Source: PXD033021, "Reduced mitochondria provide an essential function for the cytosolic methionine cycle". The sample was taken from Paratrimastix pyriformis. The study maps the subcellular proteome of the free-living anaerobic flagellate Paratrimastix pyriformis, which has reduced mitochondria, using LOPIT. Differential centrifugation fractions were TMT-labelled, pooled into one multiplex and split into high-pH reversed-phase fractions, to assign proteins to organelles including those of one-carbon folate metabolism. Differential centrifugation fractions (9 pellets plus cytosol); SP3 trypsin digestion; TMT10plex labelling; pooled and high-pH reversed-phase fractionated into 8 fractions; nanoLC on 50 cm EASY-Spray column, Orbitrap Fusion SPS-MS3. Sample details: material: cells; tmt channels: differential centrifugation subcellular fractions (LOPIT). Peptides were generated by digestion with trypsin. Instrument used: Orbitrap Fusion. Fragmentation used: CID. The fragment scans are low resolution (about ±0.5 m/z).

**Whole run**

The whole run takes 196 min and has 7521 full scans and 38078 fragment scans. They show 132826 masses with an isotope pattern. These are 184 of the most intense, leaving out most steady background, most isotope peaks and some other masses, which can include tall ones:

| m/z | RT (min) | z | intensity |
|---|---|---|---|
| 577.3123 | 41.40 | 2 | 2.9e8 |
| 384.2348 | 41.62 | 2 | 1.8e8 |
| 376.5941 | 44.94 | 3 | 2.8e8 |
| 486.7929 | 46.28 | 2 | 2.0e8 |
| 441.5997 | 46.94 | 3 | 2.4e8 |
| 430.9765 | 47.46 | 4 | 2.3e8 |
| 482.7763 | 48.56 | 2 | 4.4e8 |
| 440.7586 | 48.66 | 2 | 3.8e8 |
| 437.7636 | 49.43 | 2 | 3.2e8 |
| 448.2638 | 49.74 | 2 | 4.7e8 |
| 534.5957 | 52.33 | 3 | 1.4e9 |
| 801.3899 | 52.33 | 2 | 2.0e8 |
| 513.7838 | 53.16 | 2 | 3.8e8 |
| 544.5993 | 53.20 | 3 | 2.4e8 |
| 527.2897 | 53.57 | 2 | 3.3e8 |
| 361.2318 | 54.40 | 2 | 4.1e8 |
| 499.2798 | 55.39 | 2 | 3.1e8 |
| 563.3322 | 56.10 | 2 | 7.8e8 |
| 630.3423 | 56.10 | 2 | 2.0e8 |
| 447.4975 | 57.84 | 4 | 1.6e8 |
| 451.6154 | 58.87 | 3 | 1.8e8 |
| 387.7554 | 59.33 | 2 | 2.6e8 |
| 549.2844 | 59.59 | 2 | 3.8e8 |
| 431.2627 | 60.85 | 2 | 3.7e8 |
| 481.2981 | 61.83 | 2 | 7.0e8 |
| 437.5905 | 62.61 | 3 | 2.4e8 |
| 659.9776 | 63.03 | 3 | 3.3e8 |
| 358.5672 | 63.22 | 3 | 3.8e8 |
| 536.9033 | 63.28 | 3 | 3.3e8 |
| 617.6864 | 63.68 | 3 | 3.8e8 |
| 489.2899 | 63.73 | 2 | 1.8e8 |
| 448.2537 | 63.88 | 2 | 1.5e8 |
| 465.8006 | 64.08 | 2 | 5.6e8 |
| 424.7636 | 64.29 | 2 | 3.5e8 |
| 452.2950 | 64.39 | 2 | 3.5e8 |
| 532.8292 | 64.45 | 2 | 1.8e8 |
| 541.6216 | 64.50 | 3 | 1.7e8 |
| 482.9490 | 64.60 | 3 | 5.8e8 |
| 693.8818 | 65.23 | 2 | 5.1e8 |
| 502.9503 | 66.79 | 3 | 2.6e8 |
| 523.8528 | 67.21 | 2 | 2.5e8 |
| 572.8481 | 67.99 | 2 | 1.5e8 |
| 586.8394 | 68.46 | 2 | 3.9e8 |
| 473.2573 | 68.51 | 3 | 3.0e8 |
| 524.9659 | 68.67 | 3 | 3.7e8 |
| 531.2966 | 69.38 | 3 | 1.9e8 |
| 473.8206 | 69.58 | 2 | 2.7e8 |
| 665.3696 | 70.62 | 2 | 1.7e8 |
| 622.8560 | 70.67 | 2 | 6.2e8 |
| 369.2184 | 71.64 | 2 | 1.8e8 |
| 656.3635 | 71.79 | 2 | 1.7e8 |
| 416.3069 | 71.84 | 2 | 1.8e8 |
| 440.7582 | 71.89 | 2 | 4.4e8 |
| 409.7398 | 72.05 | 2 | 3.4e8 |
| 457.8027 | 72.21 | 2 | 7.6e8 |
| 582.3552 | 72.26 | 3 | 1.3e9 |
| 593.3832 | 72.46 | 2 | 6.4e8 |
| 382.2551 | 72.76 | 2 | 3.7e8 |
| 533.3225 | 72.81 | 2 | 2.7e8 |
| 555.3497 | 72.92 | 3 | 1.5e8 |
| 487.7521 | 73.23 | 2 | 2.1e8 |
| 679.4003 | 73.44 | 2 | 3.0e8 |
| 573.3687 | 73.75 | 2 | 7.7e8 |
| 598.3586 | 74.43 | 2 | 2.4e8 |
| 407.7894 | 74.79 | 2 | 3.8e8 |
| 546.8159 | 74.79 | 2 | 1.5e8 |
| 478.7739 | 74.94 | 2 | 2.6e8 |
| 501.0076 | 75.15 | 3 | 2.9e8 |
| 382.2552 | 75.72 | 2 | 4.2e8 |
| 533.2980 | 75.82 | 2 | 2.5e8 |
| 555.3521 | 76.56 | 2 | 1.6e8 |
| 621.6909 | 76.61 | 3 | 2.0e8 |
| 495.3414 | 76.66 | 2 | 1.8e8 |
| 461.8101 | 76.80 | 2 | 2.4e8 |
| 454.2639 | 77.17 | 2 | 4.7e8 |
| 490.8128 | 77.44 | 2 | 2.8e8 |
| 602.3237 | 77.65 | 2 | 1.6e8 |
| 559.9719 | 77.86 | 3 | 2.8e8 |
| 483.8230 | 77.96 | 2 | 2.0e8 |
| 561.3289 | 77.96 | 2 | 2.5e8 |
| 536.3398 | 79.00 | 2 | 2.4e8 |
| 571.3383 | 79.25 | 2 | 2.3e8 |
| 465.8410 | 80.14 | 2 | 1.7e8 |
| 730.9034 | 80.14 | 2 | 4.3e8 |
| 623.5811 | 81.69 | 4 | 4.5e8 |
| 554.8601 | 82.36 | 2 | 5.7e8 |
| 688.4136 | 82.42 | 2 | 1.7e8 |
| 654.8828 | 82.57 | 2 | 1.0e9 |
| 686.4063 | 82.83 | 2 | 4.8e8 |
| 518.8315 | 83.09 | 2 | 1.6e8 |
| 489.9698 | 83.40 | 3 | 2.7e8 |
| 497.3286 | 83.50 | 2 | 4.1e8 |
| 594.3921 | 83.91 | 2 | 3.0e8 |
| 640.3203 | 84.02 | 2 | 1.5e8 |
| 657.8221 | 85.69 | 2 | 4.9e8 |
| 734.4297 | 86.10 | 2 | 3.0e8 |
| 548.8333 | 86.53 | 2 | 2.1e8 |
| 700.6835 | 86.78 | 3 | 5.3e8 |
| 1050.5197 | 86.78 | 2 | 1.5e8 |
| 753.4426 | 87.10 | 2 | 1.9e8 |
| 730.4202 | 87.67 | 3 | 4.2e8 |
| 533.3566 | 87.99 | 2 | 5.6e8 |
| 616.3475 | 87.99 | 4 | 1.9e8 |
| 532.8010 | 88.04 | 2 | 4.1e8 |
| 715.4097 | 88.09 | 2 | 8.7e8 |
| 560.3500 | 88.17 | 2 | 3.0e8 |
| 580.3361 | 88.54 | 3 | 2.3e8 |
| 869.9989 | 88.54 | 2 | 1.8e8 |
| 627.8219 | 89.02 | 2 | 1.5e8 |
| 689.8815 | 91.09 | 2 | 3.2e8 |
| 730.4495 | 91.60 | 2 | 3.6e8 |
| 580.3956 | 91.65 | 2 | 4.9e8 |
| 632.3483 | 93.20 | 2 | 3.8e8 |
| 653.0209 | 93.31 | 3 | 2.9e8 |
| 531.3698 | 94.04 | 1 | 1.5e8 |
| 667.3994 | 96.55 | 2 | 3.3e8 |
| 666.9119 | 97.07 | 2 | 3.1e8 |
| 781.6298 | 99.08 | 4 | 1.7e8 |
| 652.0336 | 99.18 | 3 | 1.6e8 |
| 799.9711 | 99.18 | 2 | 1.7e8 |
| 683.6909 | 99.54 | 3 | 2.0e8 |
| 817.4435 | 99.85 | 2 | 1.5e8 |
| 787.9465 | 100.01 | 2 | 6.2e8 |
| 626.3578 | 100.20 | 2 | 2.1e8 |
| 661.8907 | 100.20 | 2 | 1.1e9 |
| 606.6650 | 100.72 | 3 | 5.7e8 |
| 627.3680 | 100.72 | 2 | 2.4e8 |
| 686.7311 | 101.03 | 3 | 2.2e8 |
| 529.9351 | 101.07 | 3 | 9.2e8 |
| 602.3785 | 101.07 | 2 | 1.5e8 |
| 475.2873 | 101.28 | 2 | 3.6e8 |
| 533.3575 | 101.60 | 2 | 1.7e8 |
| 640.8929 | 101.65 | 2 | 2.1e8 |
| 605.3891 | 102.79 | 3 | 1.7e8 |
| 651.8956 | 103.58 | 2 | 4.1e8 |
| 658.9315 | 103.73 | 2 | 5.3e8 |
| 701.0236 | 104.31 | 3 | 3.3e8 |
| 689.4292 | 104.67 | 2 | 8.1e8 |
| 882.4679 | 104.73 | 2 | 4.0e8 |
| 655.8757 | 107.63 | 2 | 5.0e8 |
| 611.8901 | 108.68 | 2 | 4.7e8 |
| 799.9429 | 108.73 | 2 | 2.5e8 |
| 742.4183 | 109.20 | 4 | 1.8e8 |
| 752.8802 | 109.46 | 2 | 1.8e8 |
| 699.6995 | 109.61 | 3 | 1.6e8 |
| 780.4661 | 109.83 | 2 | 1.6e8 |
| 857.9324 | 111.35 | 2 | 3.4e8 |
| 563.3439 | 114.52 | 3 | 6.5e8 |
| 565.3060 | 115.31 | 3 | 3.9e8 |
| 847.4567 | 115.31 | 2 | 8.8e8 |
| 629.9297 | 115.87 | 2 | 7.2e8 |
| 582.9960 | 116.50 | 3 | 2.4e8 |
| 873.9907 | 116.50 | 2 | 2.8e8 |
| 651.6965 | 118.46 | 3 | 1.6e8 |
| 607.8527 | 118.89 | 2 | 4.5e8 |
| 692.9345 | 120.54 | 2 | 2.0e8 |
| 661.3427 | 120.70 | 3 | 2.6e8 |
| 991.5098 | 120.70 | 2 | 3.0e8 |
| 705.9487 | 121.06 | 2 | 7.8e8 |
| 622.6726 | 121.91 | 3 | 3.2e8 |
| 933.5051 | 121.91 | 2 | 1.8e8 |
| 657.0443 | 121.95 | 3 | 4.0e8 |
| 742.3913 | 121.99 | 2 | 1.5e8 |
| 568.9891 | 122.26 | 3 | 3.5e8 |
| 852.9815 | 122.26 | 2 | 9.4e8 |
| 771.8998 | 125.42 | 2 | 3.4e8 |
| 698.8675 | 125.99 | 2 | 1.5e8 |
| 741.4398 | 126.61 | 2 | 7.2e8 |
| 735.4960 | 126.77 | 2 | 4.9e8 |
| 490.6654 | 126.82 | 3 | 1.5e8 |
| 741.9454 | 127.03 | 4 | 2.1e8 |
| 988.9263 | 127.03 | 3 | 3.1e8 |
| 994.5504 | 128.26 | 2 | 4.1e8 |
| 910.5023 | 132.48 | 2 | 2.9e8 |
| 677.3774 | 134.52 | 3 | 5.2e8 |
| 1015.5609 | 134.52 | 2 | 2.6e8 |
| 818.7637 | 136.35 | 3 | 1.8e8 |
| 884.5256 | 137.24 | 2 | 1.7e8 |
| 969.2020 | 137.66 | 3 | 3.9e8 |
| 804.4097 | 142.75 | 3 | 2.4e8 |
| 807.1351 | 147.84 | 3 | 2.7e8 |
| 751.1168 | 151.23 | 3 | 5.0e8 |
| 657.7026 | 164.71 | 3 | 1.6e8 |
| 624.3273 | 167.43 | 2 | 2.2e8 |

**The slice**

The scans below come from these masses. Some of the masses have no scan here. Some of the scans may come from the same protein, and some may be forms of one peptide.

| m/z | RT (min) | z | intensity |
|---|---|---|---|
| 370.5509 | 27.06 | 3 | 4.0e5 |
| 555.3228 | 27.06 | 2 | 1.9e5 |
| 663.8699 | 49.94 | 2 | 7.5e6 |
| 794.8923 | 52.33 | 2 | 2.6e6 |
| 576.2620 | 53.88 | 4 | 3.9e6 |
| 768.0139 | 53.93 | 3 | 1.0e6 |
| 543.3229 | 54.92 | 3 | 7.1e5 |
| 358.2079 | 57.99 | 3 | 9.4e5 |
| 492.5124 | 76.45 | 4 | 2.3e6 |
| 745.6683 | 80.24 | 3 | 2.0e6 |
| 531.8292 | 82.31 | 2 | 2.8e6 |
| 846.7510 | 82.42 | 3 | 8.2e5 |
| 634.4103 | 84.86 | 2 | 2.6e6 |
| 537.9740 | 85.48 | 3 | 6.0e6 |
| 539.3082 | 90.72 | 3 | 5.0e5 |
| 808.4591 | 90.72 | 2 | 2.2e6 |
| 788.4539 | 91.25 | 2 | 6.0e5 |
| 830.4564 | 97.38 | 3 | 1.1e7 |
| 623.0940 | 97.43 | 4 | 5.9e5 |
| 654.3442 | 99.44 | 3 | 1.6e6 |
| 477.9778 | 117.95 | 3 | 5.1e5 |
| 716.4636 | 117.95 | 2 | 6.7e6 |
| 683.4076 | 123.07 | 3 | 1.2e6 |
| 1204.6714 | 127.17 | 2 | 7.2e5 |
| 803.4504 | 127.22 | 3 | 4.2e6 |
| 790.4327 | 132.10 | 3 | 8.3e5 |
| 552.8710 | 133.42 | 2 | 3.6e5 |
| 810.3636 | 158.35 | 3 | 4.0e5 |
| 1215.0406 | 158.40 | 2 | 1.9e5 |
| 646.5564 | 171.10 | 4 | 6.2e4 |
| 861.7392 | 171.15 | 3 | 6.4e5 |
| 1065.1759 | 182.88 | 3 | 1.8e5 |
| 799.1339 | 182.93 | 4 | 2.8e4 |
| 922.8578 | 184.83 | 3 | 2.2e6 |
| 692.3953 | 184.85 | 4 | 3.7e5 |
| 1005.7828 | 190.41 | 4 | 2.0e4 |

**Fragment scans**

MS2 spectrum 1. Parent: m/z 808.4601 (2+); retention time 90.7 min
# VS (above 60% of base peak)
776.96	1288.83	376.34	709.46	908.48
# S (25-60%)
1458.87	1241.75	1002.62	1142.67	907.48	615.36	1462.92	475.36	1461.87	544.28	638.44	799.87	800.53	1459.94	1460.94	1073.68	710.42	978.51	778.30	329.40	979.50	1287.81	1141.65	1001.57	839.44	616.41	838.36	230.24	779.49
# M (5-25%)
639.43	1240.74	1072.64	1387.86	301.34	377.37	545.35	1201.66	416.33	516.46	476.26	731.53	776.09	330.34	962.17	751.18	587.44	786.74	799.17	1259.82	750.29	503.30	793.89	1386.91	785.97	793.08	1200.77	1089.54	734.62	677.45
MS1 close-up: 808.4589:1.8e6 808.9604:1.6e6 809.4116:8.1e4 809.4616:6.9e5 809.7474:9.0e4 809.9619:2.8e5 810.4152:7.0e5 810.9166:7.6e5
Fragment ions:
| m/z | ion |
|---|---|
| 376.34 | y1 |
| 475.36 | y2 |
| 638.44 | y3 |
| 709.46 | y4 |
| 838.36 | y5 |
| 1001.57 | y6 |
| 1072.64 | y7 |
| 1200.77 | y8 |
| 1287.81 | y9 |
| 416.33 | b2 |
| 544.28 | b3 |
| 615.36 | b4 |
| 778.30 | b5 |
| 907.48 | b6 |
| 978.51 | b7 |
| 1141.65 | b8 |
| 1240.74 | b9 |
| 301.34 | a1 |
| 516.46 | a3 |
| 587.44 | a4 |
| 377.37 | y1 isotope |
| 476.26 | y2 isotope |
| 545.35 | b3 isotope |
| 639.43 | y3 isotope |
| 710.42 | y4 isotope |
Candidate sequences: {"[TMT6plex]-VSQAYEAYVK[TMT6plex]": 0.99}
Source protein: WWE domain-containing protein (PAPYR_11311, A0ABQ8U887)

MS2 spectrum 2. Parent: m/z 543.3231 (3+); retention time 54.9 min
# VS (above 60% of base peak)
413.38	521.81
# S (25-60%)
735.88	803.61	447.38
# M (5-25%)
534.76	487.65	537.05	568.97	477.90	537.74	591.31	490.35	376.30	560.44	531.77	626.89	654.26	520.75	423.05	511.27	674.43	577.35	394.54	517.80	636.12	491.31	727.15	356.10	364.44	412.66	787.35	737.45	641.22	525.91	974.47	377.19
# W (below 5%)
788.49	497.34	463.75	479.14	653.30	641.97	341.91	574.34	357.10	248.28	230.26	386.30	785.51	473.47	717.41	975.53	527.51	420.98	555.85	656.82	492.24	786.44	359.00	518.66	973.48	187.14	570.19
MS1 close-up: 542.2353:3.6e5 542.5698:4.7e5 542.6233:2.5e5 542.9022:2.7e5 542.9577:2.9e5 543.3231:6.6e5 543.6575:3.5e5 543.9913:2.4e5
Fragment ions:
| m/z | ion |
|---|---|
| 376.30 | y1 |
| 447.38 | y2 |
| 560.44 | y3 |
| 674.43 | y4 |
| 803.61 | y5 |
| 386.30 | b1 |
| 413.38 | b5^2+ |
| 477.90 | b6^2+ |
| 534.76 | b7^2+ |
| 591.31 | b8^2+ |
| 626.89 | b9^2+ |
| 785.51 | y5-H2O |
| 497.34 | b2-NH3 |
| 537.74 | p-H2O^3+ |
Candidate sequences: {"[TMT6plex]-RQPVDENLAK[TMT6plex]": 0.99}
Source protein: Uncharacterized protein (PAPYR_4104, A0ABQ8UKH1)

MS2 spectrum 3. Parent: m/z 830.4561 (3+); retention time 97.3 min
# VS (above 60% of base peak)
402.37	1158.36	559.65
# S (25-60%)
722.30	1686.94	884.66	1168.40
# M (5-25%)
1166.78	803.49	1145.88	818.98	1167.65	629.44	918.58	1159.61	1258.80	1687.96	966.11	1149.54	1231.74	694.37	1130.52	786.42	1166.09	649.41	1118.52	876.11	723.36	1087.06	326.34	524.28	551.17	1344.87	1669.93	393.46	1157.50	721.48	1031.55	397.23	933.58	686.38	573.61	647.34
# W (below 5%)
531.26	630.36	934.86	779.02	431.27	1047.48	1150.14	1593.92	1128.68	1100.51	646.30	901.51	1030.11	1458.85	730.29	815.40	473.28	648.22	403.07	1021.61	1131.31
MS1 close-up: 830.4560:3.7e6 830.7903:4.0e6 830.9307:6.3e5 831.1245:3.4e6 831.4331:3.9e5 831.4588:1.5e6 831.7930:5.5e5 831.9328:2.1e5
Fragment ions:
| m/z | ion |
|---|---|
| 647.34 | y3 |
| 803.49 | y5 |
| 402.37 | y5^2+ |
| 918.58 | y6 |
| 1031.55 | y7 |
| 1145.88 | y8 |
| 573.61 | y8^2+ |
| 1258.80 | y9 |
| 686.38 | y10^2+ |
| 779.02 | y12^2+ |
| 884.66 | y14^2+ |
| 966.11 | y15^2+ |
| 1030.11 | y16^2+ |
| 1087.06 | y17^2+ |
| 431.27 | b2 |
| 933.58 | b6 |
| 1047.48 | b7 |
| 1118.52 | b8 |
| 1231.74 | b9 |
| 1344.87 | b10 |
| 1458.85 | b11 |
| 1686.94 | b13 |
| 1158.36 | b17^2+ |
| 629.44 | y3-H2O |
| 901.51 | y6-NH3 |
| 1128.68 | y8-NH3 |
| 1669.93 | b13-NH3 |
| 531.26 | a3 |
| 694.37 | a4 |
| 559.65 | b3 or b8^2+ |
| 722.30 | y11^2+ or b4 |
| 1149.54 | b17-H2O^2+ or b17-NH3^2+ |
| 630.36 | y3-H2O isotope |
| 1687.96 | b13 isotope |
Candidate sequences: {"[TMT6plex]-SNQYPNNALLNIDGVK[TMT6plex]DR": 0.99}
Source protein: 60S ribosomal protein L35a-1 (PAPYR_3119, A0ABQ8UT20)

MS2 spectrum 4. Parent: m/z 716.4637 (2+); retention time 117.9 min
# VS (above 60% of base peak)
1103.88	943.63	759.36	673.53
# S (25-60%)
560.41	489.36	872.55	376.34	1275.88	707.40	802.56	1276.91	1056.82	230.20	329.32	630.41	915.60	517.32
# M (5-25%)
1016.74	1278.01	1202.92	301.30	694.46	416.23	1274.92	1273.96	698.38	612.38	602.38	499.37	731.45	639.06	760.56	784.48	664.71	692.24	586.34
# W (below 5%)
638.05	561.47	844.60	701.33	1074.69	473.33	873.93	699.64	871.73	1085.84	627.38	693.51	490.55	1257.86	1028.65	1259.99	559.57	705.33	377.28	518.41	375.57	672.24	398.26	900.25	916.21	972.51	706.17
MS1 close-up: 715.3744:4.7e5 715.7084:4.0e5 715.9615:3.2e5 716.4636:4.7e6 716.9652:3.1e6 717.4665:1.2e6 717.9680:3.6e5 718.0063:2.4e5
Fragment ions:
| m/z | ion |
|---|---|
| 376.34 | y1 |
| 560.41 | y3 |
| 673.53 | y4 |
| 802.56 | y5 |
| 915.60 | y6 |
| 1016.74 | y7 |
| 1103.88 | y8 |
| 329.32 | b1 |
| 416.23 | b2 |
| 517.32 | b3 |
| 630.41 | b4 |
| 759.36 | b5 |
| 872.55 | b6 |
| 943.63 | b7 |
| 1056.82 | b8 |
| 784.48 | y5-H2O |
| 1085.84 | y8-H2O |
| 398.26 | b2-H2O |
| 499.37 | b3-H2O |
| 612.38 | b4-H2O |
| 301.30 | a1 |
| 602.38 | a4 |
| 731.45 | a5 |
| 844.60 | a6 |
| 1028.65 | a8 |
| 489.36 | y2 or a3 |
| 707.40 | p-H2O^2+ |
| 377.28 | y1 isotope |
| 518.41 | b3 isotope |
| 561.47 | y3 isotope |
Candidate sequences: {"[TMT6plex]-VSTLELALK[TMT6plex]": 0.99}
Source protein: Mannose-1-phosphate guanylyltransferase (PAPYR_3504, A0ABQ8URW0)

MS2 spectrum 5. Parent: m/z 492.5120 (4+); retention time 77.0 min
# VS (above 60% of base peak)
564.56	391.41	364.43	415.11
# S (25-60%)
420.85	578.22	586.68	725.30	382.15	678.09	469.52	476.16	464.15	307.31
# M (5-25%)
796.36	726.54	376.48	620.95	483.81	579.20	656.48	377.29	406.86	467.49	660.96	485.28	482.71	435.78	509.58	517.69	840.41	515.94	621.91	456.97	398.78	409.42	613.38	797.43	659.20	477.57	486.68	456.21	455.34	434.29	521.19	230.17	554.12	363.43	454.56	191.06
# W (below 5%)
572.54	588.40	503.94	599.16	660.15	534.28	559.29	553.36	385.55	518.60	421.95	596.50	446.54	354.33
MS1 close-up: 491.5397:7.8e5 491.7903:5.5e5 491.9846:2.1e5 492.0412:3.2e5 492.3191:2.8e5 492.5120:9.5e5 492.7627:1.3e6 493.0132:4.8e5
Fragment ions:
| m/z | ion |
|---|---|
| 434.29 | y3 |
| 521.19 | y4 |
| 578.22 | y5 |
| 725.30 | y6 |
| 796.36 | y7 |
| 398.78 | y7^2+ |
| 467.49 | y8^2+ |
| 515.94 | y9^2+ |
| 564.56 | y10^2+ |
| 620.95 | y11^2+ |
| 678.09 | y12^2+ |
| 476.16 | b2 |
| 613.38 | b3 |
| 307.31 | b3^2+ |
| 364.43 | b4^2+ |
| 840.41 | b5 |
| 420.85 | b5^2+ |
| 469.52 | b6^2+ |
| 517.69 | b7^2+ |
| 586.68 | b8^2+ |
| 391.41 | b8^3+ |
| 415.11 | b9^3+ |
| 464.15 | b10^3+ |
| 579.20 | y5 isotope |
| 797.43 | y7 isotope |
Candidate sequences: {"[TMT6plex]-FVHNLPPHAFGSVC[Carbamidomethyl]R": 0.99}
Source protein: 60S ribosomal protein L35a-1 (PAPYR_3119, A0ABQ8UT20)

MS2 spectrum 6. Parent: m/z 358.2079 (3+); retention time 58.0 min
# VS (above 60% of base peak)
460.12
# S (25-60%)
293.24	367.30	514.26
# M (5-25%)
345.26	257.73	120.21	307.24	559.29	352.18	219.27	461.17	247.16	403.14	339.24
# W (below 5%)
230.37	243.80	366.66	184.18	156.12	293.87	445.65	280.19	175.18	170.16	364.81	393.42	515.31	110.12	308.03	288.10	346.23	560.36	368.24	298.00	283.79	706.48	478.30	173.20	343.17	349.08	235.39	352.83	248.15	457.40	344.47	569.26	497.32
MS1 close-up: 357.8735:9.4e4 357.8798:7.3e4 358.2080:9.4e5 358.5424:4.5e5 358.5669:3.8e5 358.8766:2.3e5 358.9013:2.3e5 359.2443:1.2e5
Fragment ions:
| m/z | ion |
|---|---|
| 175.18 | y1 |
| 288.10 | y2 |
| 345.26 | y3 |
| 460.12 | y4 |
| 559.29 | y5 |
| 280.19 | y5^2+ |
| 367.30 | b1 |
| 184.18 | b1^2+ |
| 514.26 | b2 |
| 257.73 | b2^2+ |
| 307.24 | b3^2+ |
| 364.81 | b4^2+ |
| 393.42 | b5^2+ |
| 339.24 | a1 |
| 352.18 | p-H2O^3+ |
| 110.12 | H immonium |
| 120.21 | F immonium |
| 368.24 | b1 isotope |
| 461.17 | y4 isotope |
| 515.31 | b2 isotope |
| 560.36 | y5 isotope |
Candidate sequences: {"[TMT6plex]-HFVDGLR": 0.99}
Source protein: mRNA 5'-phosphatase (PAPYR_3204, A0ABQ8UN10)

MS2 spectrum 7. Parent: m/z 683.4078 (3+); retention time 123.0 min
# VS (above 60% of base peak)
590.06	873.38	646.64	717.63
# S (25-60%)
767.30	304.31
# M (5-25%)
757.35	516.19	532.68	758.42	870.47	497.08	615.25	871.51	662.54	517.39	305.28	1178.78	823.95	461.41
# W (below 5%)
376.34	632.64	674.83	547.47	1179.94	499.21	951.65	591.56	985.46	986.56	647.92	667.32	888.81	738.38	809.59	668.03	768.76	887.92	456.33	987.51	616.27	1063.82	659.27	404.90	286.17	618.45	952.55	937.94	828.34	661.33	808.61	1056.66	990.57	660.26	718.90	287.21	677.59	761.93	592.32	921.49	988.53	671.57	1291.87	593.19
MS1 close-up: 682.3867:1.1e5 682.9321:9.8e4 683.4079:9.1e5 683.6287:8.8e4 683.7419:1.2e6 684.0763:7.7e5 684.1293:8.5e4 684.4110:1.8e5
Fragment ions:
| m/z | ion |
|---|---|
| 304.31 | y2 |
| 516.19 | y4 |
| 615.25 | y5 |
| 757.35 | y7 |
| 870.47 | y8 |
| 985.46 | y9 |
| 1056.66 | y10 |
| 808.61 | b5 |
| 404.90 | b5^2+ |
| 461.41 | b6^2+ |
| 497.08 | b7^2+ |
| 1063.82 | b8 |
| 532.68 | b8^2+ |
| 1178.78 | b9 |
| 590.06 | b9^2+ |
| 1291.87 | b10 |
| 646.64 | b10^2+ |
| 717.63 | b12^2+ |
| 767.30 | b13^2+ |
| 873.38 | b15^2+ |
| 286.17 | y2-H2O |
| 499.21 | y4-NH3 |
| 517.39 | y4 isotope |
| 616.27 | y5 isotope |
| 758.42 | y7 isotope |
| 871.51 | y8 isotope |
| 1179.94 | b9 isotope |
Candidate sequences: {"[TMT6plex]-VRPLLLAADIAAVPDER": 0.99}
Source protein: Calponin-homology (CH) domain-containing protein (PAPYR_6166, A0ABQ8UG26)

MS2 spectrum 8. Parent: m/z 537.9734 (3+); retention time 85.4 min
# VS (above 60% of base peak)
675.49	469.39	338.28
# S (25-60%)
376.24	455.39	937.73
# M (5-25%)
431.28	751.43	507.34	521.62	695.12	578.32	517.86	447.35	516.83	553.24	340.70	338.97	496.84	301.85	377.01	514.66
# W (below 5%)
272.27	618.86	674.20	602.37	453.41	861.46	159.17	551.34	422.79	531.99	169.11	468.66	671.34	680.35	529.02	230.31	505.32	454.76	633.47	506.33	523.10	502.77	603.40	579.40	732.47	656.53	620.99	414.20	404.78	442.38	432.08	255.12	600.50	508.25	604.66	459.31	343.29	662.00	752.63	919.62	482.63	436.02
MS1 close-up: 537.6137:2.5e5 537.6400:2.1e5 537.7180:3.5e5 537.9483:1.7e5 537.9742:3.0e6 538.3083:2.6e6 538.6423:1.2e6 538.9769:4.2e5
Fragment ions:
| m/z | ion |
|---|---|
| 376.24 | y1 |
| 507.34 | y2 |
| 578.32 | y3 |
| 675.49 | y4 |
| 338.28 | y4^2+ |
| 861.46 | y5 |
| 431.28 | y5^2+ |
| 343.29 | b1 |
| 414.20 | b2 |
| 551.34 | b3 |
| 680.35 | b4 |
| 340.70 | b4^2+ |
| 751.43 | b5 |
| 469.39 | b6^2+ |
| 517.86 | b7^2+ |
| 553.24 | b8^2+ |
| 618.86 | b9^2+ |
| 159.17 | W immonium |
| 508.25 | y2 isotope |
| 579.40 | y3 isotope |
Candidate sequences: {"[TMT6plex]-LAHEAWPAMK[TMT6plex]": 0.99}
Source protein: Glutathione S-transferase (PAPYR_4971, A0ABQ8UN82)

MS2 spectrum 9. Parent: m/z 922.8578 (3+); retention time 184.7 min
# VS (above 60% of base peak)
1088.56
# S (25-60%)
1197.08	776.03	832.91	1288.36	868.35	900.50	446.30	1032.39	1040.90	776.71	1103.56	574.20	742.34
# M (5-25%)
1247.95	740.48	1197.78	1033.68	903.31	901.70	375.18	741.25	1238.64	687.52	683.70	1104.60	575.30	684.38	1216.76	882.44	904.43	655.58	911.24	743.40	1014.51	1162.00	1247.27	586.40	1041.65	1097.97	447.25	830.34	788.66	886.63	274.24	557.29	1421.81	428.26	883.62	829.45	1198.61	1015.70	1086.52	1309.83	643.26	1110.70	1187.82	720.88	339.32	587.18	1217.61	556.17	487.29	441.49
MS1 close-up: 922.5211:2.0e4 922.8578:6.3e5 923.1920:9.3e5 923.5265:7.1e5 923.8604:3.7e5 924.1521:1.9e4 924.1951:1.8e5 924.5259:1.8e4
Fragment ions:
| m/z | ion |
|---|---|
| 274.24 | y2 |
| 375.18 | y3 |
| 446.30 | y4 |
| 574.20 | y5 |
| 687.52 | y6 |
| 903.31 | y8 |
| 1032.39 | y9 |
| 1103.56 | y10 |
| 1216.76 | y11 |
| 487.29 | b3 |
| 586.40 | b4 |
| 643.26 | b5 |
| 742.34 | b6 |
| 829.45 | b7 |
| 900.50 | b8 |
| 1110.70 | b10 |
| 1238.64 | b11 |
| 1309.83 | b12 |
| 655.58 | b12^2+ |
| 683.70 | b13^2+ |
| 740.48 | b14^2+ |
| 776.03 | b15^2+ |
| 832.91 | b16^2+ |
| 868.35 | b17^2+ |
| 1040.90 | b20^2+ |
| 1197.08 | b23^2+ |
| 1247.27 | b24^2+ |
| 428.26 | y4-H2O |
| 556.17 | y5-H2O |
| 557.29 | y5-NH3 |
| 1014.51 | y9-H2O |
| 1086.52 | y10-NH3 |
| 882.44 | b8-H2O |
| 1187.82 | b23-H2O^2+ |
| 447.25 | y4 isotope |
| 743.40 | b6 isotope |
| 883.62 | b8-H2O isotope |
| 904.43 | y8 isotope |
| 1015.70 | y9-H2O isotope |
| 1104.60 | y10 isotope |
| 1217.61 | y11 isotope |
Candidate sequences: {"[TMT6plex]-VSAVGVSAPLQAGLALAEDTLQATVR": 0.99}
Source protein: Mannose-1-phosphate guanylyltransferase (PAPYR_3504, A0ABQ8URW0)

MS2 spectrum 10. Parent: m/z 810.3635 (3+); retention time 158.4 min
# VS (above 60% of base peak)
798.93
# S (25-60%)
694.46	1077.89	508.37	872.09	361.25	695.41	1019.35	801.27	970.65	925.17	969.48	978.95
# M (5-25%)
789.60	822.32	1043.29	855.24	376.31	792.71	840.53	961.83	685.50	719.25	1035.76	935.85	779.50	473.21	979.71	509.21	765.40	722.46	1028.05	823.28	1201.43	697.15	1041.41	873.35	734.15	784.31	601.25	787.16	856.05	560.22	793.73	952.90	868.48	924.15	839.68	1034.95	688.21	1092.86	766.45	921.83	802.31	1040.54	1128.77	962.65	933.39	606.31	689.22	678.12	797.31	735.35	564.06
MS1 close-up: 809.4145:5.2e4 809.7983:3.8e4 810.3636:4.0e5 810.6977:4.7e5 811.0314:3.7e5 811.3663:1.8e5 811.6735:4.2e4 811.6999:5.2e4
Fragment ions:
| m/z | ion |
|---|---|
| 361.25 | y2 |
| 508.37 | y3 |
| 694.46 | y4 |
| 822.32 | y5 |
| 969.48 | y6 |
| 1040.54 | y7 |
| 779.50 | y11^2+ |
| 978.95 | y15^2+ |
| 1043.29 | y16^2+ |
| 473.21 | b4 |
| 560.22 | b5 |
| 688.21 | b6 |
| 801.27 | b7 |
| 868.48 | b15^2+ |
| 1034.95 | b17^2+ |
| 784.31 | b7-NH3 |
| 509.21 | y3 isotope |
| 802.31 | b7 isotope |
| 823.28 | y5 isotope |
Candidate sequences: {"[Acetyl]-SSQQSQIADNQC[Carbamidomethyl]AFQWFWR": 0.99}
Source protein: WWE domain-containing protein (PAPYR_11311, A0ABQ8U887)

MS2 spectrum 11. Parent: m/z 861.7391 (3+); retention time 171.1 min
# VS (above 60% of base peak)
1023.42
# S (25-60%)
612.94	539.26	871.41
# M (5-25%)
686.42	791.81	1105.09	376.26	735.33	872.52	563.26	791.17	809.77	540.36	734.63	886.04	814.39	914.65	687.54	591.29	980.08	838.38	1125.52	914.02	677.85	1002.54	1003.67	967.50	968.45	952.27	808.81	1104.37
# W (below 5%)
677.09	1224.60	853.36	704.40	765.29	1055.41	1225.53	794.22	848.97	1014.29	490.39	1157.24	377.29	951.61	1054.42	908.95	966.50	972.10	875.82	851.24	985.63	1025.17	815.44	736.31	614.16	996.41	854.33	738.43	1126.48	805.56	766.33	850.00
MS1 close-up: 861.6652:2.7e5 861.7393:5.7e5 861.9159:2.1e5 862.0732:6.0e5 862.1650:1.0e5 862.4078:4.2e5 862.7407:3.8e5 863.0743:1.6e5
Fragment ions:
| m/z | ion |
|---|---|
| 376.26 | y1 |
| 539.26 | y2 |
| 686.42 | y3 |
| 814.39 | y4 |
| 871.41 | y5 |
| 1002.54 | y6 |
| 966.50 | y14^2+ |
| 765.29 | b4 |
| 1054.42 | b6 |
| 1125.52 | b7 |
| 563.26 | b7^2+ |
| 1224.60 | b8 |
| 612.94 | b8^2+ |
| 734.63 | b10^2+ |
| 791.81 | b11^2+ |
| 1023.42 | b15^2+ |
| 377.29 | y1 isotope |
| 540.36 | y2 isotope |
| 687.54 | y3 isotope |
| 766.33 | b4 isotope |
| 815.44 | y4 isotope |
| 872.52 | y5 isotope |
| 1126.48 | b7 isotope |
| 1225.53 | b8 isotope |
Candidate sequences: {"[TMT6plex]-C[Carbamidomethyl]DM[Oxidation]IC[Carbamidomethyl]EAVEDLMGQFYK[TMT6plex]": 0.99}
Source protein: Glutathione S-transferase (PAPYR_4971, A0ABQ8UN82)

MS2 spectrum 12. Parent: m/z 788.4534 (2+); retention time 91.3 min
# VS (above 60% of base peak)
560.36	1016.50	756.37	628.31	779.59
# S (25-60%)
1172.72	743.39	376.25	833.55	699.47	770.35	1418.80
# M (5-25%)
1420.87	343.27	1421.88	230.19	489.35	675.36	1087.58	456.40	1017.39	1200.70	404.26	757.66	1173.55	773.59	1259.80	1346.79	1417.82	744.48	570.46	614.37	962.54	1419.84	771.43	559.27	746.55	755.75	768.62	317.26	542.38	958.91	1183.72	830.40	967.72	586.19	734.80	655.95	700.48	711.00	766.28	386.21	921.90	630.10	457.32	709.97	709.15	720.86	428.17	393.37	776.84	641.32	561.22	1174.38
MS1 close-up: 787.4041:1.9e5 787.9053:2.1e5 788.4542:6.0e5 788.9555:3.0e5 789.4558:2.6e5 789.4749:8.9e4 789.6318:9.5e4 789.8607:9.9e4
Fragment ions:
| m/z | ion |
|---|---|
| 489.35 | y2 |
| 560.36 | y3 |
| 675.36 | y4 |
| 746.55 | y5 |
| 833.55 | y6 |
| 962.54 | y7 |
| 1172.72 | y9 |
| 1259.80 | y10 |
| 317.26 | b1 |
| 404.26 | b2 |
| 614.37 | b4 |
| 743.39 | b5 |
| 830.40 | b6 |
| 1016.50 | b8 |
| 1087.58 | b9 |
| 1200.70 | b10 |
| 542.38 | y3-H2O |
| 386.21 | b2-H2O |
| 376.25 | y1 or a2 |
| 779.59 | p-H2O^2+ |
| 561.22 | y3 isotope |
| 744.48 | b5 isotope |
| 1017.39 | b8 isotope |
| 1173.55 | y9 isotope |
Candidate sequences: {"[TMT6plex]-SSPLESADALK[TMT6plex]": 0.99}
Source protein: SET domain-containing protein (PAPYR_6011, A0ABQ8UK44)

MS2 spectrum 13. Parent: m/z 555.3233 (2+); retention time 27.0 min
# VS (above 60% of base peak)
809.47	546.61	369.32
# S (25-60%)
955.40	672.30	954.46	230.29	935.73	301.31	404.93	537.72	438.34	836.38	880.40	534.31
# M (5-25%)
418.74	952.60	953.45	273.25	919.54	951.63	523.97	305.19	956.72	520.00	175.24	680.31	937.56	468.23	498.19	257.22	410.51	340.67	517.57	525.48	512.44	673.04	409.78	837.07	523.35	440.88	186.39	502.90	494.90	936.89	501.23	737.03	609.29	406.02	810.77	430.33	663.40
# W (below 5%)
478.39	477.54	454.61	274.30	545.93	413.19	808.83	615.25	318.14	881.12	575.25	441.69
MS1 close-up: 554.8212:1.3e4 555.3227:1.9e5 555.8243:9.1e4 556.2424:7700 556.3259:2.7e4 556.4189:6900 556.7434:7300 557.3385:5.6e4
Fragment ions:
| m/z | ion |
|---|---|
| 175.24 | y1 |
| 430.33 | y4 |
| 501.23 | y5 |
| 615.25 | y6 |
| 672.30 | y7 |
| 809.47 | y8 |
| 301.31 | b1 |
| 438.34 | b2 |
| 609.29 | b4 |
| 305.19 | b4^2+ |
| 680.31 | b5 |
| 369.32 | b6^2+ |
| 836.38 | b7 |
| 418.74 | b7^2+ |
| 935.73 | b8 |
| 257.22 | y2-NH3 |
| 663.40 | b5-NH3 |
| 273.25 | a1 |
| 546.61 | p-H2O^2+ |
| 936.89 | b8 isotope |
Candidate sequences: {"[TMT6plex]-AHGNAGVVR": 0.99}
Source protein: 60S ribosomal protein L35a-1 (PAPYR_3119, A0ABQ8UT20)

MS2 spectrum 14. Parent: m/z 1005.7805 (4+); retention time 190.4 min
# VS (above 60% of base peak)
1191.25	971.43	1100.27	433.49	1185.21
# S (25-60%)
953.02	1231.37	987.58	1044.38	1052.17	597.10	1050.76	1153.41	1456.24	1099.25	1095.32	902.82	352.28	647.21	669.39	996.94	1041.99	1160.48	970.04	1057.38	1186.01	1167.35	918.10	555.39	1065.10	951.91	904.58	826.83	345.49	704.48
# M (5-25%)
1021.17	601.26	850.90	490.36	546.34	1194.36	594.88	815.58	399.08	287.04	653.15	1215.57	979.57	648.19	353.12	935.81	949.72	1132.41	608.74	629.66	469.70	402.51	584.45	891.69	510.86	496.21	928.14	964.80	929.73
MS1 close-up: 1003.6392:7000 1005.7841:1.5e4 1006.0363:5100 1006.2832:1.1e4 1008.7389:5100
Fragment ions: no assignments
Candidate sequences: no confident match

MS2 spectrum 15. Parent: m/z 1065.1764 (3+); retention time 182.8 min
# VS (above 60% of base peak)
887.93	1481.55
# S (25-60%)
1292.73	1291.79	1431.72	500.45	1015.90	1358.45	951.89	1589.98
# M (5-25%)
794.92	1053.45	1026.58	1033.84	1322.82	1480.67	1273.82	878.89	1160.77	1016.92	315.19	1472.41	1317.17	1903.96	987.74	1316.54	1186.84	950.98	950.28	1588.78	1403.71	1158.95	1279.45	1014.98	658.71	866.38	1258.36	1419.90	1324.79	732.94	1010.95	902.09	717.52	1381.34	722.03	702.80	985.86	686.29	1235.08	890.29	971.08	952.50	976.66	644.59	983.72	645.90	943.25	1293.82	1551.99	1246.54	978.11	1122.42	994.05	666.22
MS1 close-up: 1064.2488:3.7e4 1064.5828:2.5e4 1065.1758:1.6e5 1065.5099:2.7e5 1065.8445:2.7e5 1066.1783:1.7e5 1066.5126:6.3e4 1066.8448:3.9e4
Fragment ions:
| m/z | ion |
|---|---|
| 1291.79 | y12 |
| 1419.90 | y13 |
| 500.45 | b3 |
| 1403.71 | b11 |
| 1588.78 | b13 |
| 794.92 | b13^2+ |
| 887.93 | b14^2+ |
| 1258.36 | b21^2+ |
| 315.19 | y3-H2O |
| 1273.82 | y12-H2O |
| 943.25 | b15-H2O^2+ |
Candidate sequences: {"[TMT6plex]-AAQWESLDDASGQWQPMLAAEQAFVSQ": 0.90}
Source protein: WWE domain-containing protein (PAPYR_11311, A0ABQ8U887)

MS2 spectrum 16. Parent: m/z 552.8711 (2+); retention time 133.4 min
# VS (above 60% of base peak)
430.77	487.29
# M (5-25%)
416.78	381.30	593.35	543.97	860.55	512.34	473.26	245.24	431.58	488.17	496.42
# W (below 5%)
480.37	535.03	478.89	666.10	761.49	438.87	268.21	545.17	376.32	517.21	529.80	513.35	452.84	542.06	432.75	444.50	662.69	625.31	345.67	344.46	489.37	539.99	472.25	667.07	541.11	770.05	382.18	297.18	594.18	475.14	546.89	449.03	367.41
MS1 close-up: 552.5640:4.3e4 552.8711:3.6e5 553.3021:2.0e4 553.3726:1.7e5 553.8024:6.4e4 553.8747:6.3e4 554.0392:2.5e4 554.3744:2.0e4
Fragment ions:
| m/z | ion |
|---|---|
| 245.24 | y2 |
| 512.34 | y5 |
| 480.37 | b2 |
| 593.35 | b3 |
| 761.49 | b5 |
| 381.30 | b5^2+ |
| 860.55 | b6 |
| 430.77 | b6^2+ |
| 487.29 | b7^2+ |
| 543.97 | p-H2O^2+ |
| 513.35 | y5 isotope |
| 594.18 | b3 isotope |
Candidate sequences: {"[TMT6plex]-LHLPAVLL": 0.99}
Source protein: 60S ribosomal protein L35a-1 (PAPYR_3119, A0ABQ8UT20)

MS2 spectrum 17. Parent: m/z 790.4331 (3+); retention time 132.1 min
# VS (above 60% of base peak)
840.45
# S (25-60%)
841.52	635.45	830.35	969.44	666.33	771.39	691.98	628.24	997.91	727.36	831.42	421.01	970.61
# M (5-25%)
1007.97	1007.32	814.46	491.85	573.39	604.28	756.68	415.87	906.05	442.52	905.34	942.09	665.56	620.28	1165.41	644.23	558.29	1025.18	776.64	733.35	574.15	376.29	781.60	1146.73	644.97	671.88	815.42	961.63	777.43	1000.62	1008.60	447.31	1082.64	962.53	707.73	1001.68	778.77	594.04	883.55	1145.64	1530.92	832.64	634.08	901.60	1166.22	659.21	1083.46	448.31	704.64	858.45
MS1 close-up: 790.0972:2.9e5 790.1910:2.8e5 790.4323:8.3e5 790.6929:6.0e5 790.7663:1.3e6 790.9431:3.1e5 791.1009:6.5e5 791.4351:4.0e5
Fragment ions:
| m/z | ion |
|---|---|
| 558.29 | y4 |
| 840.45 | y7 |
| 969.44 | y8 |
| 1082.64 | y9 |
| 628.24 | y11^2+ |
| 604.28 | b3 |
| 814.46 | b5 |
| 901.60 | b6 |
| 1000.62 | b7 |
| 594.04 | b9^2+ |
| 644.23 | b10^2+ |
| 635.45 | b10-H2O^2+ |
| 691.98 | b11-H2O^2+ |
| 883.55 | y16^2+ or b6-H2O |
| 815.42 | b5 isotope |
| 841.52 | y7 isotope |
| 970.61 | y8 isotope |
| 1083.46 | y9 isotope |
Candidate sequences: {"[TMT6plex]-LNFPISVDATLEPGQHVFR": 0.99}
Source protein: mRNA 5'-phosphatase (PAPYR_3204, A0ABQ8UN10)

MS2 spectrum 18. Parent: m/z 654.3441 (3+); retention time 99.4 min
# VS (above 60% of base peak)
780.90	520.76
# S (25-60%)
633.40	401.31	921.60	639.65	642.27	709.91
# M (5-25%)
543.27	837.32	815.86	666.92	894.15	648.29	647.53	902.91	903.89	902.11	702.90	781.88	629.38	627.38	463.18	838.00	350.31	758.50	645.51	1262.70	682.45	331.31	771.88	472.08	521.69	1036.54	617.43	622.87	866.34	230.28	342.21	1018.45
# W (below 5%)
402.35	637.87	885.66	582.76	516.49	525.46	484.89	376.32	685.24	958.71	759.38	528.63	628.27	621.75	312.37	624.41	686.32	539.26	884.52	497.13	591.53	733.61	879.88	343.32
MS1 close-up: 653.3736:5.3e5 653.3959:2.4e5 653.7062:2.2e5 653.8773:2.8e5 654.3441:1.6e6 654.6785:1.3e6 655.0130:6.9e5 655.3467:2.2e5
Fragment ions:
| m/z | ion |
|---|---|
| 401.31 | y3 |
| 516.49 | y4 |
| 629.38 | y5 |
| 758.50 | y6 |
| 921.60 | y7 |
| 1036.54 | y8 |
| 1262.70 | y10 |
| 709.91 | y11^2+ |
| 815.86 | y13^2+ |
| 331.31 | b1 |
| 543.27 | b3 |
| 350.31 | b4^2+ |
| 463.18 | b6^2+ |
| 520.76 | b7^2+ |
| 666.92 | b9^2+ |
| 780.90 | b11^2+ |
| 837.32 | b12^2+ |
| 894.15 | b13^2+ |
| 622.87 | y10-H2O^2+ |
| 682.45 | b4-NH3 |
| 771.88 | b11-H2O^2+ |
| 648.29 | p-H2O^3+ |
| 402.35 | y3 isotope |
| 759.38 | y6 isotope |
Candidate sequences: {"[TMT6plex]-TPDRPEDYELDLIR": 0.99}
Source protein: WWE domain-containing protein (PAPYR_11311, A0ABQ8U887)

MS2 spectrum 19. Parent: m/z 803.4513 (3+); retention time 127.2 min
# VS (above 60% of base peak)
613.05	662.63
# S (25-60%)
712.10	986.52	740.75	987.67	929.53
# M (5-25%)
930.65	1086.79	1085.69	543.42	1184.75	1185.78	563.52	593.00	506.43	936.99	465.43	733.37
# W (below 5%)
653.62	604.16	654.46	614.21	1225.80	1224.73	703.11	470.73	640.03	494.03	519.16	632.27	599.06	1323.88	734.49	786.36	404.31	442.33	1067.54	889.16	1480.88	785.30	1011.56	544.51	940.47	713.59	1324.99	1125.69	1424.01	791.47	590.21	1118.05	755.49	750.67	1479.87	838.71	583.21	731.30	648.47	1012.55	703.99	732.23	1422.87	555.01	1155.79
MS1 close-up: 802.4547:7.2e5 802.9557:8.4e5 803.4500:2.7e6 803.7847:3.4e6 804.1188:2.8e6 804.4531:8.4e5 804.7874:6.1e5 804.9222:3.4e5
Fragment ions:
| m/z | ion |
|---|---|
| 404.31 | y4 |
| 519.16 | y5 |
| 632.27 | y6 |
| 733.37 | y7 |
| 929.53 | y9 |
| 465.43 | y9^2+ |
| 986.52 | y10 |
| 494.03 | y10^2+ |
| 1085.69 | y11 |
| 1184.75 | y12 |
| 593.00 | y12^2+ |
| 442.33 | b2 |
| 543.42 | b3 |
| 755.49 | b5 |
| 1011.56 | b8 |
| 1125.69 | b9 |
| 563.52 | b9^2+ |
| 1224.73 | b10 |
| 613.05 | b10^2+ |
| 1323.88 | b11 |
| 662.63 | b11^2+ |
| 1422.87 | b12 |
| 712.10 | b12^2+ |
| 1479.87 | b13 |
| 740.75 | b13^2+ |
| 889.16 | b16^2+ |
| 653.62 | b11-H2O^2+ |
| 703.11 | b12-H2O^2+ |
| 544.51 | b3 isotope |
| 734.49 | y7 isotope |
| 930.65 | y9 isotope |
| 987.67 | y10 isotope |
| 1012.55 | b8 isotope |
| 1324.99 | b11 isotope |
Candidate sequences: {"[TMT6plex]-VLTPDGQANVVVGPVTLDGATR": 0.99}
Source protein: Mannose-1-phosphate guanylyltransferase (PAPYR_3504, A0ABQ8URW0)

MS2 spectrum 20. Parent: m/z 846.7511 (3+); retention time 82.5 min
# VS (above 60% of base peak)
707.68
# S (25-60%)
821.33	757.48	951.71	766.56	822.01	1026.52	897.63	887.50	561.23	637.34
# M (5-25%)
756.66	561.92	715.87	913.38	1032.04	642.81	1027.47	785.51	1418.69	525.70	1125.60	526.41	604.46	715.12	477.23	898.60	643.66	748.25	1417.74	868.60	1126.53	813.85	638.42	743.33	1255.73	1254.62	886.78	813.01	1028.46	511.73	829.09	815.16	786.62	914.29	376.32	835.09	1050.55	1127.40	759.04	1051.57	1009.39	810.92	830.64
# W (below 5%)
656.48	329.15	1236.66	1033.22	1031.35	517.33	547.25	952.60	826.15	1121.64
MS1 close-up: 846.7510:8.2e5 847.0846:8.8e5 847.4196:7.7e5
Fragment ions:
| m/z | ion |
|---|---|
| 376.32 | y1 |
| 477.23 | y2 |
| 637.34 | y3 |
| 766.56 | y4 |
| 897.63 | y5 |
| 1026.52 | y6 |
| 1125.60 | y7 |
| 1254.62 | y8 |
| 1417.74 | y9 |
| 813.85 | y11^2+ |
| 329.15 | b1 |
| 656.48 | b4 |
| 785.51 | b5 |
| 913.38 | b6 |
| 1050.55 | b7 |
| 525.70 | b7^2+ |
| 1121.64 | b8 |
| 561.23 | b8^2+ |
| 642.81 | b9^2+ |
| 707.68 | b10^2+ |
| 821.33 | b12^2+ |
| 951.71 | b14^2+ |
| 1236.66 | y8-H2O |
| 868.60 | y12-H2O^2+ |
| 786.62 | b5 isotope |
| 898.60 | y5 isotope |
| 914.29 | b6 isotope |
| 1027.47 | y6 isotope |
| 1126.53 | y7 isotope |
Candidate sequences: {"[TMT6plex]-VQQAEQHAYEVEMEC[Carbamidomethyl]TK[TMT6plex]": 0.99}
Source protein: mRNA 5'-phosphatase (PAPYR_3204, A0ABQ8UN10)

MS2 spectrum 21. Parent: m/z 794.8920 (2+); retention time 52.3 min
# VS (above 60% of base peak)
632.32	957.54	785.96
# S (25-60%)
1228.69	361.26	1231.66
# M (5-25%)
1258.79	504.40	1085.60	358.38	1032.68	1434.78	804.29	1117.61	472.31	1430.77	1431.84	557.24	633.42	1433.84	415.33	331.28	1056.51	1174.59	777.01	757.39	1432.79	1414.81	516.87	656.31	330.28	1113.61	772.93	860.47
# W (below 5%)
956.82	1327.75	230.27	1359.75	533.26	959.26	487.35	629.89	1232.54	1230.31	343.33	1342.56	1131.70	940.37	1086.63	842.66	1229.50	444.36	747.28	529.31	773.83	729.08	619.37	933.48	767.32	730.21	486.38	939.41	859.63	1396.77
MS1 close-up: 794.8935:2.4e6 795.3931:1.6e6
Fragment ions:
| m/z | ion |
|---|---|
| 361.26 | y3 |
| 533.26 | y5 |
| 632.32 | y6 |
| 804.29 | y8 |
| 933.48 | y9 |
| 1117.61 | y11 |
| 1174.59 | y12 |
| 1231.66 | y13 |
| 358.38 | b1 |
| 415.33 | b2 |
| 472.31 | b3 |
| 656.31 | b5 |
| 957.54 | b8 |
| 1056.51 | b9 |
| 1113.61 | b10 |
| 1228.69 | b11 |
| 1327.75 | b12 |
| 1414.81 | b13 |
| 343.33 | y3-H2O |
| 939.41 | b8-H2O |
| 1396.77 | b13-H2O |
| 330.28 | a1 |
| 444.36 | a3 |
| 757.39 | a6 |
| 1085.60 | a10 |
| 785.96 | p-H2O^2+ |
| 633.42 | y6 isotope |
| 1229.50 | b11 isotope |
| 1232.54 | y13 isotope |
Candidate sequences: {"[TMT6plex]-QGGPSEGDVGDVSR": 0.99}
Source protein: WWE domain-containing protein (PAPYR_11311, A0ABQ8U887)

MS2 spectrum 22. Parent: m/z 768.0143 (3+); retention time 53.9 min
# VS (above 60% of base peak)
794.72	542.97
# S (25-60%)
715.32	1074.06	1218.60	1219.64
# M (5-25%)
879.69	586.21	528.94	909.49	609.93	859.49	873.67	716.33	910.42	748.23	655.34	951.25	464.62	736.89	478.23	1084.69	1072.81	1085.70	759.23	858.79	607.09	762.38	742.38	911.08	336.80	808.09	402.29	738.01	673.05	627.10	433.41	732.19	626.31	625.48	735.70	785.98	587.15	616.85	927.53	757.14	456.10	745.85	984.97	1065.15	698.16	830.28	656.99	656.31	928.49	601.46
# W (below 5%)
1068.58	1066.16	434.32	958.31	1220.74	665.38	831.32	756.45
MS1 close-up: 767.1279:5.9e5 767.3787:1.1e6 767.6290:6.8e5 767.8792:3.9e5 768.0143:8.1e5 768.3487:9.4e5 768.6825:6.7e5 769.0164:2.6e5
Fragment ions:
| m/z | ion |
|---|---|
| 586.21 | y4 |
| 715.32 | y5 |
| 830.28 | y6 |
| 958.31 | y7 |
| 1218.60 | y9 |
| 609.93 | y9^2+ |
| 951.25 | y14^2+ |
| 402.29 | b2 |
| 336.80 | b4^2+ |
| 478.23 | b6^2+ |
| 1084.69 | b7 |
| 542.97 | b7^2+ |
| 736.89 | b10^2+ |
| 794.72 | b11^2+ |
| 858.79 | b12^2+ |
| 655.34 | b4-NH3 |
| 762.38 | p-H2O^3+ |
| 587.15 | y4 isotope |
| 656.31 | b4-NH3 isotope |
| 716.33 | y5 isotope |
| 1219.64 | y9 isotope |
Candidate sequences: {"[TMT6plex]-GDRNPWEPYQDEHNC[Carbamidomethyl]R": 0.99}
Source protein: WWE domain-containing protein (PAPYR_11311, A0ABQ8U887)

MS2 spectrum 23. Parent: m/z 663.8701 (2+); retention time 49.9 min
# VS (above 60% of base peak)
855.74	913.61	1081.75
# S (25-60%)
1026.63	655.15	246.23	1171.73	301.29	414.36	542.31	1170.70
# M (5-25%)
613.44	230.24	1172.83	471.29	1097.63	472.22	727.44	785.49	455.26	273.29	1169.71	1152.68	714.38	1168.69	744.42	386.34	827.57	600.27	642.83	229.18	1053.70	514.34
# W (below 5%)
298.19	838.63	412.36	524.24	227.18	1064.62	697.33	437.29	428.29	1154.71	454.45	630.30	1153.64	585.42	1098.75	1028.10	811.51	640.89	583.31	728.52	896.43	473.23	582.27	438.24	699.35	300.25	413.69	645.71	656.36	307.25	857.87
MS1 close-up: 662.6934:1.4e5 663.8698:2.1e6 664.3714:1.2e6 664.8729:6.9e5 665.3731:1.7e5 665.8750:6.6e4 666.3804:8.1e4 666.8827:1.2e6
Fragment ions:
| m/z | ion |
|---|---|
| 246.23 | y2 |
| 600.27 | y5 |
| 714.38 | y6 |
| 785.49 | y7 |
| 913.61 | y9 |
| 1026.63 | y10 |
| 301.29 | b1 |
| 414.36 | b2 |
| 471.29 | b3 |
| 542.31 | b4 |
| 613.44 | b5 |
| 727.44 | b6 |
| 855.74 | b7 |
| 1081.75 | b9 |
| 1152.68 | b10 |
| 229.18 | y2-NH3 |
| 455.26 | y4-NH3 |
| 582.27 | y5-H2O |
| 583.31 | y5-NH3 |
| 697.33 | y6-NH3 |
| 896.43 | y9-NH3 |
| 1064.62 | b9-NH3 |
| 273.29 | a1 |
| 386.34 | a2 |
| 585.42 | a5 |
| 827.57 | a7 |
| 1053.70 | a9 |
| 655.15 | p-H2O^2+ |
| 728.52 | b6 isotope |
| 1153.64 | b10 isotope |
Candidate sequences: {"[TMT6plex]-ALGAANQPEAR": 0.99}
Source protein: Mannose-1-phosphate guanylyltransferase (PAPYR_3504, A0ABQ8URW0)

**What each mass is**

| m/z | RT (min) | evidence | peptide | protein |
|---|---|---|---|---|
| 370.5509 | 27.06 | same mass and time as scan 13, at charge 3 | [TMT6plex]-AHGNAGVVR | 60S ribosomal protein L35a-1 (A0ABQ8UT20) |
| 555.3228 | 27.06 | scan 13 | [TMT6plex]-AHGNAGVVR | 60S ribosomal protein L35a-1 (A0ABQ8UT20) |
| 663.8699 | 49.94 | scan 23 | [TMT6plex]-ALGAANQPEAR | Mannose-1-phosphate guanylyltransferase (A0ABQ8URW0) |
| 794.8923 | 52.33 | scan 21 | [TMT6plex]-QGGPSEGDVGDVSR | WWE domain-containing protein (A0ABQ8U887) |
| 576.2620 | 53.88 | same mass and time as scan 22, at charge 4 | [TMT6plex]-GDRNPWEPYQDEHNC[Carbamidomethyl]R | WWE domain-containing protein (A0ABQ8U887) |
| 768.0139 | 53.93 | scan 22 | [TMT6plex]-GDRNPWEPYQDEHNC[Carbamidomethyl]R | WWE domain-containing protein (A0ABQ8U887) |
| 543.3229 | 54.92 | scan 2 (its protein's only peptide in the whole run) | [TMT6plex]-RQPVDENLAK[TMT6plex] | Uncharacterized protein (A0ABQ8UKH1) (rests on one peptide) |
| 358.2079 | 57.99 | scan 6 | [TMT6plex]-HFVDGLR | mRNA 5'-phosphatase (A0ABQ8UN10) |
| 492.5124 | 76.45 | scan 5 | [TMT6plex]-FVHNLPPHAFGSVC[Carbamidomethyl]R | 60S ribosomal protein L35a-1 (A0ABQ8UT20) |
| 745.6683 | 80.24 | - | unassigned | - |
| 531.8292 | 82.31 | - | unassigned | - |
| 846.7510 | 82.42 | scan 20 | [TMT6plex]-VQQAEQHAYEVEMEC[Carbamidomethyl]TK[TMT6plex] | mRNA 5'-phosphatase (A0ABQ8UN10) |
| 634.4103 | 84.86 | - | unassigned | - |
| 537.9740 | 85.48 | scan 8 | [TMT6plex]-LAHEAWPAMK[TMT6plex] | Glutathione S-transferase (A0ABQ8UN82) |
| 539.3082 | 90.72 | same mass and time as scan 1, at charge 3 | [TMT6plex]-VSQAYEAYVK[TMT6plex] | WWE domain-containing protein (A0ABQ8U887) |
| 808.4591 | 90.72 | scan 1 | [TMT6plex]-VSQAYEAYVK[TMT6plex] | WWE domain-containing protein (A0ABQ8U887) |
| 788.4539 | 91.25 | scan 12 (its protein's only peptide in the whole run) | [TMT6plex]-SSPLESADALK[TMT6plex] | SET domain-containing protein (A0ABQ8UK44) (rests on one peptide) |
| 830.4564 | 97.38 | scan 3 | [TMT6plex]-SNQYPNNALLNIDGVK[TMT6plex]DR | 60S ribosomal protein L35a-1 (A0ABQ8UT20) |
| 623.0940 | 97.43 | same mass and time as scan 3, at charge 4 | [TMT6plex]-SNQYPNNALLNIDGVK[TMT6plex]DR | 60S ribosomal protein L35a-1 (A0ABQ8UT20) |
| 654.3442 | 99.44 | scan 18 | [TMT6plex]-TPDRPEDYELDLIR | WWE domain-containing protein (A0ABQ8U887) |
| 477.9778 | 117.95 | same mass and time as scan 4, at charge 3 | [TMT6plex]-VSTLELALK[TMT6plex] | Mannose-1-phosphate guanylyltransferase (A0ABQ8URW0) |
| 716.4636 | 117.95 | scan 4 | [TMT6plex]-VSTLELALK[TMT6plex] | Mannose-1-phosphate guanylyltransferase (A0ABQ8URW0) |
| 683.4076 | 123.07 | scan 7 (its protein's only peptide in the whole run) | [TMT6plex]-VRPLLLAADIAAVPDER | Calponin-homology (CH) domain-containing protein (A0ABQ8UG26) (rests on one peptide) |
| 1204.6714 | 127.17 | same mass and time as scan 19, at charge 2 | [TMT6plex]-VLTPDGQANVVVGPVTLDGATR | Mannose-1-phosphate guanylyltransferase (A0ABQ8URW0) |
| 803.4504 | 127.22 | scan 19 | [TMT6plex]-VLTPDGQANVVVGPVTLDGATR | Mannose-1-phosphate guanylyltransferase (A0ABQ8URW0) |
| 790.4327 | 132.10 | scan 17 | [TMT6plex]-LNFPISVDATLEPGQHVFR | mRNA 5'-phosphatase (A0ABQ8UN10) |
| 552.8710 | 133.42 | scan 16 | [TMT6plex]-LHLPAVLL | 60S ribosomal protein L35a-1 (A0ABQ8UT20) |
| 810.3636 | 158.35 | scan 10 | [Acetyl]-SSQQSQIADNQC[Carbamidomethyl]AFQWFWR | WWE domain-containing protein (A0ABQ8U887) |
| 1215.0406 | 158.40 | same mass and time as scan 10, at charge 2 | [Acetyl]-SSQQSQIADNQC[Carbamidomethyl]AFQWFWR | WWE domain-containing protein (A0ABQ8U887) |
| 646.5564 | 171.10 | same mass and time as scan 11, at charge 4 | [TMT6plex]-C[Carbamidomethyl]DM[Oxidation]IC[Carbamidomethyl]EAVEDLMGQFYK[TMT6plex] | Glutathione S-transferase (A0ABQ8UN82) |
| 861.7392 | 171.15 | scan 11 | [TMT6plex]-C[Carbamidomethyl]DM[Oxidation]IC[Carbamidomethyl]EAVEDLMGQFYK[TMT6plex] | Glutathione S-transferase (A0ABQ8UN82) |
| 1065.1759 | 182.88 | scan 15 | [TMT6plex]-AAQWESLDDASGQWQPMLAAEQAFVSQ | WWE domain-containing protein (A0ABQ8U887) |
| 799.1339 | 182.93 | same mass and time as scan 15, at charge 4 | [TMT6plex]-AAQWESLDDASGQWQPMLAAEQAFVSQ | WWE domain-containing protein (A0ABQ8U887) |
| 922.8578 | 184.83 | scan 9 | [TMT6plex]-VSAVGVSAPLQAGLALAEDTLQATVR | Mannose-1-phosphate guanylyltransferase (A0ABQ8URW0) |
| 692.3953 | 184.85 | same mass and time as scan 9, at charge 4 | [TMT6plex]-VSAVGVSAPLQAGLALAEDTLQATVR | Mannose-1-phosphate guanylyltransferase (A0ABQ8URW0) |
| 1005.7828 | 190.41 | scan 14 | unassigned | - |

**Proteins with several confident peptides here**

- Scans 1, 10, 15, 18, 21 and 22: 6 peptides of WWE domain-containing protein (PAPYR_11311, A0ABQ8U887). These scans cover residues 2-36, 46-59, 98-131 and 143-156 of its 173 residues.
- Scans 3, 5, 13 and 16: 4 peptides of 60S ribosomal protein L35a-1 (PAPYR_3119, A0ABQ8UT20). These scans cover residues 4-11, 18-35, 76-84 and 87-101 of its 109 residues.
- Scans 4, 9, 19 and 23: 4 peptides of Mannose-1-phosphate guanylyltransferase (PAPYR_3504, A0ABQ8URW0). These scans cover residues 248-256, 272-282, 346-367 and 455-480 of its 482 residues.
- Scans 6, 17 and 20: 3 peptides of mRNA 5'-phosphatase (PAPYR_3204, A0ABQ8UN10). These scans cover residues 58-76 and 193-216 of its 323 residues.
- Scans 8 and 11: 2 peptides of Glutathione S-transferase (PAPYR_4971, A0ABQ8UN82). These scans cover residues 404-413 and 458-474 of its 565 residues.